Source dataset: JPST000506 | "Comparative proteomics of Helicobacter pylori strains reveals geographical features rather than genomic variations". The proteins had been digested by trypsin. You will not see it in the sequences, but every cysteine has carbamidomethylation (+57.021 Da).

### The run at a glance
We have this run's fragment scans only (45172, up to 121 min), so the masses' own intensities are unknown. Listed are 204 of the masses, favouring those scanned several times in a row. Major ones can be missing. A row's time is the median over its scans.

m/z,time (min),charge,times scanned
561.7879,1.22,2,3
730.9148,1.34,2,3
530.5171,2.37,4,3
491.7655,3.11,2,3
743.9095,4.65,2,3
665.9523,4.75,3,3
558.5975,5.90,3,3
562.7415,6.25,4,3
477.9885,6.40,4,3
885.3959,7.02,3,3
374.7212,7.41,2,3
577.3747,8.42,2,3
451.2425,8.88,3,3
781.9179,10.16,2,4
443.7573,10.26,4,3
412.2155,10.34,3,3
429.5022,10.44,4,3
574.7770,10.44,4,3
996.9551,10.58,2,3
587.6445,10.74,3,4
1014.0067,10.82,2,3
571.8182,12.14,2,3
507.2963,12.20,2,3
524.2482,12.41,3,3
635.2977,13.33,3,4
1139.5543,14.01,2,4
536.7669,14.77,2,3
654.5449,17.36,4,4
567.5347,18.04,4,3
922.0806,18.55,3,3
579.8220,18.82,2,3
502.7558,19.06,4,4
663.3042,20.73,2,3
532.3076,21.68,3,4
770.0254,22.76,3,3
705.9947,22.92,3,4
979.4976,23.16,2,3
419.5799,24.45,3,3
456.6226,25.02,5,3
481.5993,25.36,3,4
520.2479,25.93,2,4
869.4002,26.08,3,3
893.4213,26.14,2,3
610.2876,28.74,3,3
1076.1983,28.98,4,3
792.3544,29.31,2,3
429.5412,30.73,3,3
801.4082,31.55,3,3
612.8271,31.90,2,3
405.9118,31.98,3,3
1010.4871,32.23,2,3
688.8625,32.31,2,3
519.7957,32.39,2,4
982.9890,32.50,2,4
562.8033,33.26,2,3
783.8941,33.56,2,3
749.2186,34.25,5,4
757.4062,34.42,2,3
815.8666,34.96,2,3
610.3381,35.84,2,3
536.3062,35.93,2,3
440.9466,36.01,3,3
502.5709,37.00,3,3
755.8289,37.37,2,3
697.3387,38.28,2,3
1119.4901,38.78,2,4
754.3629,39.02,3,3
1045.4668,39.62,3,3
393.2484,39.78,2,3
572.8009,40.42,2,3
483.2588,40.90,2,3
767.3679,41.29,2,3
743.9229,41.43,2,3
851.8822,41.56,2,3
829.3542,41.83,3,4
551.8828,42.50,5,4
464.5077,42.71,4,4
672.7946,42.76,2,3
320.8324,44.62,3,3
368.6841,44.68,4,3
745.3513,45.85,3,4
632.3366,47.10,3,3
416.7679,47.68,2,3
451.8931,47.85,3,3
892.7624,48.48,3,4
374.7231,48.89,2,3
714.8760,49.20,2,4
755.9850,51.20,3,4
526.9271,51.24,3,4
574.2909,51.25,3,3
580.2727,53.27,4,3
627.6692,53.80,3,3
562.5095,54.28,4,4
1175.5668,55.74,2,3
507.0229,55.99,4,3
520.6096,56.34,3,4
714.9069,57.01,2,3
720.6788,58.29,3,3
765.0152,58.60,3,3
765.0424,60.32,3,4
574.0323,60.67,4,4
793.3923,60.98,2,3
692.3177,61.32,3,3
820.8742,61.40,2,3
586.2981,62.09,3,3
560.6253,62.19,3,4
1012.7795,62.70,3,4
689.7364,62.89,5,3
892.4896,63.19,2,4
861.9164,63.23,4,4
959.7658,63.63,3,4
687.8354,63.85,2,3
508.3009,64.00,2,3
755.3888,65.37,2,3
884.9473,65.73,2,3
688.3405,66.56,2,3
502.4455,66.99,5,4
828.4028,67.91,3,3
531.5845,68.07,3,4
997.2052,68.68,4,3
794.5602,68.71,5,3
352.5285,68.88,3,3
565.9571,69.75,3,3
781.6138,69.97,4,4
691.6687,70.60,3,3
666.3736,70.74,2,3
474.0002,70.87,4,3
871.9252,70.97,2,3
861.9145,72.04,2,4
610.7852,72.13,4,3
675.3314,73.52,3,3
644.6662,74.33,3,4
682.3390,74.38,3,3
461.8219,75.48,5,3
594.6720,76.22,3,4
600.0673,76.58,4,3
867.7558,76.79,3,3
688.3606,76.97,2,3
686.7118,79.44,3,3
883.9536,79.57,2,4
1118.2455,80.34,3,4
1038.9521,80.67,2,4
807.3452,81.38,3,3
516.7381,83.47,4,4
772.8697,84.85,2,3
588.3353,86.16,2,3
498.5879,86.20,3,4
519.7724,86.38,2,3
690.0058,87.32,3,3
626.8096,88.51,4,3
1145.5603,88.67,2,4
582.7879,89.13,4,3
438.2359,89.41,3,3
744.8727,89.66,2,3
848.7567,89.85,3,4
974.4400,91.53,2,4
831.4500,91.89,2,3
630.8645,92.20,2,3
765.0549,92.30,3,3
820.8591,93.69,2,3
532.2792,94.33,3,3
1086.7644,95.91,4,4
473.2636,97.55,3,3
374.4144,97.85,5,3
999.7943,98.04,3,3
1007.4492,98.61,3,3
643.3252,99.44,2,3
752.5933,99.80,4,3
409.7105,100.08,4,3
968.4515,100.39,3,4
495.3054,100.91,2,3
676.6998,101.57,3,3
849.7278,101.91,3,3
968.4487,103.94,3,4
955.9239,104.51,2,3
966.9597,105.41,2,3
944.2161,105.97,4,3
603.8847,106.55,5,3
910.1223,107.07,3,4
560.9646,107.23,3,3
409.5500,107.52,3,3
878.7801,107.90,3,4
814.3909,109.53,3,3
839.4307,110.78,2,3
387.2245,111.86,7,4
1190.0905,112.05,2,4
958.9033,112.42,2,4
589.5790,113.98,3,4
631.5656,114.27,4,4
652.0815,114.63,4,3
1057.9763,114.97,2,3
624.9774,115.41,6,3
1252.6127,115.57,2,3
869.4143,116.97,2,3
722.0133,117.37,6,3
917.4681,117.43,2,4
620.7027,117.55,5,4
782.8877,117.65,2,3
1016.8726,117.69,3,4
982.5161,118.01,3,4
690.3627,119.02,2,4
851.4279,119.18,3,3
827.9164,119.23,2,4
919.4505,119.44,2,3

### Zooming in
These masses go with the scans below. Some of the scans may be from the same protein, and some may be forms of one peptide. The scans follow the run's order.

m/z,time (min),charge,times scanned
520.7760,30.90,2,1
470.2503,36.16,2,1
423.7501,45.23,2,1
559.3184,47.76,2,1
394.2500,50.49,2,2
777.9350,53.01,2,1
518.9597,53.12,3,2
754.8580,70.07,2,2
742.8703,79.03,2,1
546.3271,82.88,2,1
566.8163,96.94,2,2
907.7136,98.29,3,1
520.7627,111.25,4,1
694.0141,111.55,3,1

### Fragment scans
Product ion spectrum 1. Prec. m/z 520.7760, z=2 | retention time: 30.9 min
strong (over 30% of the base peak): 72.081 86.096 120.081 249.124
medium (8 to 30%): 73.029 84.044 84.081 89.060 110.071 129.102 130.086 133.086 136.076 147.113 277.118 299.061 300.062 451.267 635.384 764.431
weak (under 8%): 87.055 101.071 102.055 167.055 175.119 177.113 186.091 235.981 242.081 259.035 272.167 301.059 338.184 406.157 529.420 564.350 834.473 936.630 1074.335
Suggested sequence: FEEALIYR
Probability: 99%
Source protein: UvrABC system protein C (uvrC, A0AAE7DV12)
Peak annotations:
imm. E-18 84.044
imm. L/I 86.096
imm. E 102.055
imm. F 120.081
imm. Y 136.076
y1 175.119
a2 249.124
b2 277.118
y2 338.184
b3 406.157
y3 451.267
y4 564.350
y5 635.384
y6 764.431

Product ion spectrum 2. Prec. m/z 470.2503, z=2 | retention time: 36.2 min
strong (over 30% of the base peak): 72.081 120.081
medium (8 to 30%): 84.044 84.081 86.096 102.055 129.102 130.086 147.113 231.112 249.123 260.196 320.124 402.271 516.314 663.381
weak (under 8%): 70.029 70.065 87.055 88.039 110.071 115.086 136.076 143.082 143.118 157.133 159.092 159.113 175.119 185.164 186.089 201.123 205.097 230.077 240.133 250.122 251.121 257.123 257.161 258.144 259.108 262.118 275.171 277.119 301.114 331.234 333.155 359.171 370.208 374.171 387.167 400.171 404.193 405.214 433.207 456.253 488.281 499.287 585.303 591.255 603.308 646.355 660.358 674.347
Suggested sequence: EFFNAALK
Probability: 99%
Source protein: 6-phosphogluconolactonase (pgl, A0AAE7PBQ4)
Peak annotations:
imm. E-18 84.044
imm. K-17 84.081
imm. L/I 86.096
imm. N 87.055
a1 102.055
internal-AA-28 115.086
imm. F 120.081
y1-18 129.102
y1-17 130.086
internal-AA 143.082
y1 147.113
internal-NA 186.089
a2 249.123
internal-NAA 257.123
b2-18 259.108
y2 260.196
internal-FN 262.118
b2 277.119
y3 331.234
internal-FNA 333.155
internal-NAAL 370.208
y4 402.271
internal-FNAA 404.193
y5-17 499.287
y5 516.314
b5-18 591.255
y6-17 646.355
y6 663.381
Probable second peptide in the scan: FGDLVEAADNVQK [z=3] - b2 205.097, y2 275.171, b3 320.124, b4 433.207, y4 488.281, y5 603.308, y6 674.347

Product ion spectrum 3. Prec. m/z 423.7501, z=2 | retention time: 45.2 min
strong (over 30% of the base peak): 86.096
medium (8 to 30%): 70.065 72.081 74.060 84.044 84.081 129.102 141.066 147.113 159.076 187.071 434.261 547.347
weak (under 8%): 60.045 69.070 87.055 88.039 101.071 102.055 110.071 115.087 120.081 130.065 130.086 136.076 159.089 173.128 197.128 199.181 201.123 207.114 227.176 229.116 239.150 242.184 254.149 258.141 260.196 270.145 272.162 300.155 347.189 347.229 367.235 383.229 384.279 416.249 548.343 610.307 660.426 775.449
Suggested sequence: ADLLSSLK
Probability: 99%
Source protein: UvrABC system protein C (uvrC, A0AAE7DV12)
Peak annotations:
imm. S 60.045
imm. K-17 84.081
imm. L/I 86.096
imm. D 88.039
y1-18 129.102
y1-17 130.086
y1 147.113
a2 159.076
internal-LS-28 173.128
b2 187.071
internal-LL-28 199.181
internal-LS 201.123
internal-LL 227.176
internal-DL 229.116
y2-18 242.184
y2 260.196
a3 272.162
b3 300.155
y3 347.229
y4-18 416.249
y4 434.261
y5 547.347
y6 660.426
y7 775.449

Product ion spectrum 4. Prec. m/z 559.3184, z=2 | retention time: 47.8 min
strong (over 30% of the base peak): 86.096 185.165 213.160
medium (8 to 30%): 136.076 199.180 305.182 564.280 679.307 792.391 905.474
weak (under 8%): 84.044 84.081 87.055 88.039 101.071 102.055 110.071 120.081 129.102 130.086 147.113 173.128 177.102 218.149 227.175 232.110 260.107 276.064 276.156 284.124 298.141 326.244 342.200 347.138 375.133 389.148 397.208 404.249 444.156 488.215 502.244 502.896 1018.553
Suggested sequence: VLILDCVSAK
Probability: 99%
Source protein: Hydrogenase biosynthesis protein HydD (hydD, A0A0J8H6N2)
Peak annotations:
imm. K-17 84.081
imm. L/I 86.096
imm. D 88.039
y1-18 129.102
y1-17 130.086
y1 147.113
a2 185.165
internal-LI-28 199.180
b2 213.160
y2 218.149
internal-LI 227.175
internal-CV-28 232.110
internal-CV 260.107
internal-DC 276.064
y3 305.182
b3 326.244
internal-ILD 342.200
internal-CVS 347.138
internal-DCV 375.133
internal-LDC 389.148
y4 404.249
internal-LDCV 488.215
y5 564.280
y6 679.307
y7 792.391
y8 905.474
y9 1018.553

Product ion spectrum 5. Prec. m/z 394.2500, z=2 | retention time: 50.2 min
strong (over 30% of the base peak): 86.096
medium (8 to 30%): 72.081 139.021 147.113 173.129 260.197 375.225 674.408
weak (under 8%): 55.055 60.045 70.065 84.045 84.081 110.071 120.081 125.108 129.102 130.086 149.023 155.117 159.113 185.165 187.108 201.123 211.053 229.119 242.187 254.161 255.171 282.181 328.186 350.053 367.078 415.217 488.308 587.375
Suggested sequence: LSVLDLK
Probability: 99%
Source protein: 6-phosphogluconolactonase (pgl, A0AAE7PBQ4) (or a close relative)
Peak annotations:
imm. S 60.045
imm. V 72.081
imm. K-17 84.081
imm. L/I 86.096
y1-18 129.102
y1-17 130.086
y1 147.113
internal-SV-28 159.113
a2 173.129
internal-SV 187.108
b2 201.123
internal-LD 229.119
y2-18 242.187
y2 260.197
b3-18 282.181
internal-VLD 328.186
y3 375.225
internal-SVLD 415.217
y4 488.308
y5 587.375
y6 674.408

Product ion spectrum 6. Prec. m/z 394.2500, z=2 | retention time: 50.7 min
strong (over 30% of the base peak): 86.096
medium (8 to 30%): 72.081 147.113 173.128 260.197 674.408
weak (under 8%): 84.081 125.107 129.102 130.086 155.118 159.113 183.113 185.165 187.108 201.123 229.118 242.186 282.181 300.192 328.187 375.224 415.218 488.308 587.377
Same precursor as scan 5. Shared peaks include scan 5's b2, y1, y2, y3, y4, y5 and y6.
Suggested sequence: LSVLDLK
Probability: 99%
Source protein: 6-phosphogluconolactonase (pgl, A0AAE7PBQ4) (or a close relative)
Peak annotations:
imm. V 72.081
imm. K-17 84.081
imm. L/I 86.096
y1-18 129.102
y1-17 130.086
y1 147.113
internal-SV-28 159.113
a2 173.128
b2-18 183.113
internal-SV 187.108
b2 201.123
internal-LD 229.118
y2-18 242.186
y2 260.197
b3-18 282.181
b3 300.192
internal-VLD 328.187
y3 375.224
internal-SVLD 415.218
y4 488.308
y5 587.377
y6 674.408

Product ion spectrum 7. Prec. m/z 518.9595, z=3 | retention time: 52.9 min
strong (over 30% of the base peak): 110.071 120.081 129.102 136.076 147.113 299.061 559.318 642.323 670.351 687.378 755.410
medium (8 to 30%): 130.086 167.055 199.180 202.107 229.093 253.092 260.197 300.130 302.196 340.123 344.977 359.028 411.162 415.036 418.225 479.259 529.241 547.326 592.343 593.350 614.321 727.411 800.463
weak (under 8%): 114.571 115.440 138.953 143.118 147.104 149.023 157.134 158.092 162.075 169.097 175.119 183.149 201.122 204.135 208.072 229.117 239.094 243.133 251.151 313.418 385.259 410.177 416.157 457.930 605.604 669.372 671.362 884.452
Suggested sequence: LLHDYLLQNNALK
Probability: 99%
Source protein: 6-phosphogluconolactonase (pgl, A0AAE7PBQ4)
Peak annotations:
imm. H 110.071
y1-18 129.102
y1-17 130.086
imm. Y 136.076
y1 147.113
a2 199.180
internal-NN 229.093
internal-LH 251.151
internal-HD 253.092
y2 260.197
internal-NNA 300.130
internal-HDY 416.157
b4 479.259
internal-LHDY 529.241
y5 559.318
b5 642.323
y6-17 670.351
y6 687.378
a6 727.411
b6 755.410
y7 800.463

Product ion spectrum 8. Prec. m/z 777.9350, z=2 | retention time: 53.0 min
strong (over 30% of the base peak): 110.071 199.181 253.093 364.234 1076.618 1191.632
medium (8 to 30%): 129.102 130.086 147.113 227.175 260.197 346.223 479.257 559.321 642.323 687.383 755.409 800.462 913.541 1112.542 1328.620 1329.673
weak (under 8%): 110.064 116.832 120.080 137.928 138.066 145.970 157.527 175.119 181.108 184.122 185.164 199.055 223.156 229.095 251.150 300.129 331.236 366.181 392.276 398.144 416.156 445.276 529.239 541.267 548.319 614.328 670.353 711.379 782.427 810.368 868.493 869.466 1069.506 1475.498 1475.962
The same neutral mass as scan 7, at another charge and at about the same time. Recurring here: that scan's b4, b5, b6, y1, y2, y5, y6 and y7.
Suggested sequence: LLHDYLLQNNALK
Probability: 99%
Source protein: 6-phosphogluconolactonase (pgl, A0AAE7PBQ4)
Peak annotations:
imm. H 110.071
y1-18 129.102
y1-17 130.086
y1 147.113
a2 199.181
internal-LH-28 223.156
b2 227.175
internal-NN 229.095
internal-LH 251.150
internal-HD 253.093
y2 260.197
internal-NNA 300.129
y3 331.236
b3-18 346.223
b3 364.234
internal-HDY 416.156
y4 445.276
b4 479.257
internal-LHDY 529.239
y5 559.321
a5 614.328
b5 642.323
y6-17 670.353
y6 687.383
b6 755.409
y7 800.462
b7 868.493
y8 913.541
y9 1076.618
y10 1191.632
Probable second peptide in the scan: ILSEQDSAYYPLR [z=2] - y1 175.119, y4 548.319, y5 711.379, y9 1112.542, y11 1328.620

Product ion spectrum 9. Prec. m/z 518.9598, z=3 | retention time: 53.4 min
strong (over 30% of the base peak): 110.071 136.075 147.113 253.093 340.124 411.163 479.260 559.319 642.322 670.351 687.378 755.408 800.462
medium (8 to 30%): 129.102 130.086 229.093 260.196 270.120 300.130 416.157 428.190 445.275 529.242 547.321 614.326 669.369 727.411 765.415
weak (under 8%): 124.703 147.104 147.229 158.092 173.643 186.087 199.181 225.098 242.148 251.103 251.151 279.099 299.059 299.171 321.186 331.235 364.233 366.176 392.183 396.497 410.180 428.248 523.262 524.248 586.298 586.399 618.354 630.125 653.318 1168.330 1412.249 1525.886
The same precursor as scan 7. Recurring here: that scan's b4, b5, b6, y1, y2, y5, y6 and y7.
Suggested sequence: LLHDYLLQNNALK
Probability: 99%
Source protein: 6-phosphogluconolactonase (pgl, A0AAE7PBQ4)
Peak annotations:
imm. H 110.071
y1-18 129.102
y1-17 130.086
imm. Y 136.075
y1 147.113
internal-NA-28 158.092
internal-NA 186.087
a2 199.181
internal-HD-28 225.098
internal-NN 229.093
internal-LQ 242.148
internal-DY-28 251.103
internal-LH 251.151
internal-HD 253.093
y2 260.196
internal-DY 279.099
internal-NAL 299.171
internal-NNA 300.130
y3 331.235
b3 364.233
internal-LHD 366.176
internal-DYL 392.183
internal-HDY 416.157
internal-QNNA 428.190
y4-17 428.248
y4 445.275
b4 479.260
internal-LHDY 529.242
y5 559.319
a5 614.326
b5 642.322
y6-17 670.351
y6 687.378
a6 727.411
b6 755.408
y7 800.462

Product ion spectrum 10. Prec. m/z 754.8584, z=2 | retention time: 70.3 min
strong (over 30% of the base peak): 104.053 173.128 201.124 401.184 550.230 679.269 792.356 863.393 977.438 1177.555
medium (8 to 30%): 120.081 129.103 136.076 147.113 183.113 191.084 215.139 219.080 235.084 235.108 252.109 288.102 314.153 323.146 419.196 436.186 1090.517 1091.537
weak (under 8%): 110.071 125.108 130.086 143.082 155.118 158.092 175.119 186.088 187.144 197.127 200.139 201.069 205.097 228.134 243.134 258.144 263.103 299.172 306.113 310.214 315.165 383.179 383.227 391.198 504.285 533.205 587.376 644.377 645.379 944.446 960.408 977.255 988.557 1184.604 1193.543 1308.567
Suggested sequence: LSMSINALENCEK
Probability: 99%
Source protein: 6-phosphogluconolactonase (pgl, A0AAE7PBQ4)
Peak annotations:
imm. M 104.053
y1-18 129.103
y1-17 130.086
y1 147.113
internal-NA-28 158.092
a2 173.128
b2-18 183.113
internal-NA 186.088
internal-SM-28 191.084
internal-IN-28 200.139
internal-SM-18 201.069
b2 201.124
internal-LE-28 215.139
internal-SM 219.080
internal-IN 228.134
internal-LE 243.134
y2-18 258.144
internal-SMS-18 288.102
internal-INA 299.172
internal-SMS 306.113
b3-18 314.153
internal-SIN 315.165
a4 391.198
b4-18 401.184
b4 419.196
y3 436.186
y4-17 533.205
y4 550.230
y5 679.269
y6 792.356
y7 863.393
y8-17 960.408
y8 977.438
y9 1090.517
y10 1177.555

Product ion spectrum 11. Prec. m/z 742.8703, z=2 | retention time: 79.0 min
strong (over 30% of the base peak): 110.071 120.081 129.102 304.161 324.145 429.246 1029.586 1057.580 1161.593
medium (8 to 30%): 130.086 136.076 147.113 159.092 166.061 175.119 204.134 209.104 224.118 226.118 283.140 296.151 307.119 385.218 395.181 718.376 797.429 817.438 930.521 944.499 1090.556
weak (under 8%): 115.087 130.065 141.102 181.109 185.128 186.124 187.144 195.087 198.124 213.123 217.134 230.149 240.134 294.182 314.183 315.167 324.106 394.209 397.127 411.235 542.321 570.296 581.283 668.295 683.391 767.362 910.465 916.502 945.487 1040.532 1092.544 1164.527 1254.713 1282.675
Suggested sequence: WHACLVSLVDER
Probability: 99%
Source protein: 6-phosphogluconolactonase (pgl, A0AAE7PBQ4)
Peak annotations:
imm. H 110.071
imm. W 159.092
y1 175.119
internal-HA-28 181.109
internal-HA 209.104
a2 296.151
y2 304.161
b2 324.145
b3 395.181
b5 668.295
y6 718.376
b6 767.362
y7 817.438
y8 930.521
y9 1090.556
y10 1161.593
Probable second peptide in the scan: RLDNALNFLPQGK [z=2] - y1 147.113, y2 204.134, b3 385.218, y4 429.246, b5 570.296, b7 797.429, b8 944.499, b9 1057.580

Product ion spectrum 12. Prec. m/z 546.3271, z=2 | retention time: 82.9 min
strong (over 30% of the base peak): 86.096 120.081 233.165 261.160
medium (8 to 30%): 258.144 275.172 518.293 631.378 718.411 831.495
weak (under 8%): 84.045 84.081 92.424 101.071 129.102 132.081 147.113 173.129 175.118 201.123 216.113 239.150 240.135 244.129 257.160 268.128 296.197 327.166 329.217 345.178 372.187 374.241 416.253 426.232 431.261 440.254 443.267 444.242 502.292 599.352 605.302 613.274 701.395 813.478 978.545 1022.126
Suggested sequence: LFLSISGVQK
Probability: 99%
Source protein: a variant or close relative of 6-phosphogluconolactonase (pgl, A0AAE7PBQ4)
Peak annotations:
imm. Q-17 84.045
imm. K-17 84.081
imm. L/I 86.096
imm. Q 101.071
imm. F 120.081
y1-18 129.102
y1 147.113
internal-LS-28 173.129
internal-LS 201.123
a2 233.165
internal-SGV 244.129
y2-18 257.160
y2-17 258.144
b2 261.160
y2 275.172
internal-SISG 345.178
internal-SGVQ 372.187
b3 374.241
y8(2+) 416.253
y4 431.261
b4-18 443.267
y5 518.293
y6 631.378
b7 718.411
y8-18 813.478
y8 831.495

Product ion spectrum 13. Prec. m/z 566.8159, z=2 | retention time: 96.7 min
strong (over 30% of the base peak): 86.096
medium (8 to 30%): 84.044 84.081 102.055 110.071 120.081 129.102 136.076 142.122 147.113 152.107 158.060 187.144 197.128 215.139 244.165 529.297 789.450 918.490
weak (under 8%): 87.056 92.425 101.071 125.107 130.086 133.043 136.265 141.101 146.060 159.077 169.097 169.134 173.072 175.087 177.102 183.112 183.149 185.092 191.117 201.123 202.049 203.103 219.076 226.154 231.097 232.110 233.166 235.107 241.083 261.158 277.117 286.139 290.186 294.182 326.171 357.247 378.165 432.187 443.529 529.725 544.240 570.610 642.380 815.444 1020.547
Suggested sequence: LTEFLGDLPK
Probability: 99%
Source protein: Hydrogenase biosynthesis protein HydD (hydD, A0A0J8H6N2)
Peak annotations:
imm. E-18 84.044
imm. K-17 84.081
imm. L/I 86.096
imm. E 102.055
imm. F 120.081
y1-18 129.102
y1-17 130.086
y1 147.113
a2 187.144
b2-18 197.128
internal-TE-28 203.103
b2 215.139
y2-18 226.154
internal-TE 231.097
internal-FL-28 233.166
y2 244.165
internal-FL 261.158
internal-EF 277.117
internal-LGD 286.139
b3-18 326.171
y3 357.247
internal-TEF 378.165
y5 529.297
y6 642.380
y7 789.450
y8 918.490

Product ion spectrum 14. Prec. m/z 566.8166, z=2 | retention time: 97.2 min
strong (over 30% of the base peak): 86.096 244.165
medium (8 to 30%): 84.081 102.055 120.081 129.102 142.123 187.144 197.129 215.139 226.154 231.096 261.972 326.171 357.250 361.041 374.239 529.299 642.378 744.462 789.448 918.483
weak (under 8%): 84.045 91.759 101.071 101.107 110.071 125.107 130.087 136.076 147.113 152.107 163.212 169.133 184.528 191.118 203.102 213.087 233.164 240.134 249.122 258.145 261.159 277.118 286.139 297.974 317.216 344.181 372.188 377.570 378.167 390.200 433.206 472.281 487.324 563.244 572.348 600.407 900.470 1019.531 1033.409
The same precursor as scan 13. Recurring here: scan 13's b2, y1, y2, y3, y5, y6, y7 and y8.
Suggested sequence: LTEFLGDLPK
Probability: 99%
Source protein: Hydrogenase biosynthesis protein HydD (hydD, A0A0J8H6N2)
Peak annotations:
imm. E-18 84.045
imm. K-17 84.081
imm. L/I 86.096
imm. K 101.107
imm. E 102.055
imm. F 120.081
y1-18 129.102
y1-17 130.087
y1 147.113
a2 187.144
b2-18 197.129
internal-TE-28 203.102
internal-TE-18 213.087
b2 215.139
y2-18 226.154
internal-TE 231.096
internal-FL-28 233.164
y2 244.165
internal-EF-28 249.122
internal-FL 261.159
internal-EF 277.118
internal-LGD 286.139
b3-18 326.171
b3 344.181
y3 357.250
internal-TEF 378.167
internal-EFL 390.200
internal-FLGD 433.206
y4 472.281
y5 529.299
y6 642.378
y7 789.448
y8-18 900.470
y8 918.483
y9 1019.531

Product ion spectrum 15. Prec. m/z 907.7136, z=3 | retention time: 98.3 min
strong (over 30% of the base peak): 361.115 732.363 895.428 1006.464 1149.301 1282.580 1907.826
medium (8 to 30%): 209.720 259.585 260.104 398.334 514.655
Suggested sequence: ACEMQNGGGCFNLGAMQYNGEGVTR
Probability: 60%
Source protein: Beta-lactamase (hcpC, L7X6E6), if the peptide is right
Peak annotations:
internal-MQ 260.104
b3 361.115
y7 732.363
y8 895.428
y9-17 1006.464
y12 1282.580

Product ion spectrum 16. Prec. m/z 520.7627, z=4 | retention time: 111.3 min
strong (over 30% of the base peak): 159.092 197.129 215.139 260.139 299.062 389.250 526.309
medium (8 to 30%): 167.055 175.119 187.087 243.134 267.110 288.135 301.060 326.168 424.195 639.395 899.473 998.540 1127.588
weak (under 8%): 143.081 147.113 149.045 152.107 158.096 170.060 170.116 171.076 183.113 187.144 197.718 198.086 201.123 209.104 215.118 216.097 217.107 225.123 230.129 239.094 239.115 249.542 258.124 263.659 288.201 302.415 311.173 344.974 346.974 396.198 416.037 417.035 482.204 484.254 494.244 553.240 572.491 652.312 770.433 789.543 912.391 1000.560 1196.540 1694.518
Suggested sequence: EITWAGSAHEVEMLHTLR
Probability: 99%
Source protein: Hydrogenase biosynthesis protein HydD (hydD, A0A0J8H6N2)
Peak annotations:
imm. W 159.092
y1 175.119
internal-AGS-18 198.086
internal-AH 209.104
a2 215.139
internal-AGS 216.097
b2-18 225.123
internal-WA-28 230.129
internal-HT 239.115
b2 243.134
internal-WA 258.124
internal-TW-28 260.139
y4(2+) 263.659
internal-HE 267.110
internal-TW 288.135
y2 288.201
b3-18 326.168
y3 389.250
y4 526.309
y5 639.395
y6 770.433
y7 899.473
y8 998.540
y9 1127.588

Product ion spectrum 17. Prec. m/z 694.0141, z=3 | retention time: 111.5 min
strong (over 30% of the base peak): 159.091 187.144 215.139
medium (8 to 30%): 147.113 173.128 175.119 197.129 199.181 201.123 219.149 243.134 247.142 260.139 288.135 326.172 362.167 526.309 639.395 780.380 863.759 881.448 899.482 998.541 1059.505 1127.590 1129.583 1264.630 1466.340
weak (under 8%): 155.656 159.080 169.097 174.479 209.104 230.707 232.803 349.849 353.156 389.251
The same neutral mass as scan 16, in a different charge state and at about the same time. Recurring here: that scan's b2, y1, y3, y4, y5, y7, y8 and y9.
Suggested sequence: EITWAGSAHEVEMLHTLR
Probability: 99%
Source protein: Hydrogenase biosynthesis protein HydD (hydD, A0A0J8H6N2)
Peak annotations:
imm. W 159.091
y1 175.119
internal-AH 209.104
a2 215.139
b2 243.134
internal-TW-28 260.139
internal-TW 288.135
b3-18 326.172
internal-GSAH 353.156
y3 389.251
y4 526.309
y5 639.395
y7 899.482
y8 998.541
y9 1127.590

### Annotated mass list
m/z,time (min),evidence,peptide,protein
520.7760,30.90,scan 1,FEEALIYR,uvrC
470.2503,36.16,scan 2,EFFNAALK,pgl
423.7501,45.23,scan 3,ADLLSSLK,uvrC
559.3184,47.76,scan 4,VLILDCVSAK,hydD
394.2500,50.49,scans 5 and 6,LSVLDLK,pgl (or a close relative)
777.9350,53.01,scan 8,LLHDYLLQNNALK,pgl
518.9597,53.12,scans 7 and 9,LLHDYLLQNNALK,pgl
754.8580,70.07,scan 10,LSMSINALENCEK,pgl
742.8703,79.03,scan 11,WHACLVSLVDER,pgl
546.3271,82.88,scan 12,LFLSISGVQK,a variant or close relative of pgl
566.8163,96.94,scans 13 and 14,LTEFLGDLPK,hydD
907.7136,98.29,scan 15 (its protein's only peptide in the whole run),ACEMQNGGGCFNLGAMQYNGEGVTR (uncertain),"hcpC, if the peptide is right (rests on one peptide)"
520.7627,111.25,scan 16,EITWAGSAHEVEMLHTLR,hydD
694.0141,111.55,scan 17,EITWAGSAHEVEMLHTLR,hydD

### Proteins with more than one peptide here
- Scans 1 and 3: 2 peptides of UvrABC system protein C (uvrC, A0AAE7DV12). These scans cover residues 2-9 and 224-231 of its 594 residues.
- Scans 2, 5, 6, 7, 8, 9, 10, 11 and 12: 6 peptides of 6-phosphogluconolactonase (pgl, A0AAE7PBQ4) or of its close relatives.
- Scans 4, 13, 14, 16 and 17: 3 peptides of Hydrogenase biosynthesis protein HydD (hydD, A0A0J8H6N2). These scans cover residues 60-69 and 87-114 of its 178 residues.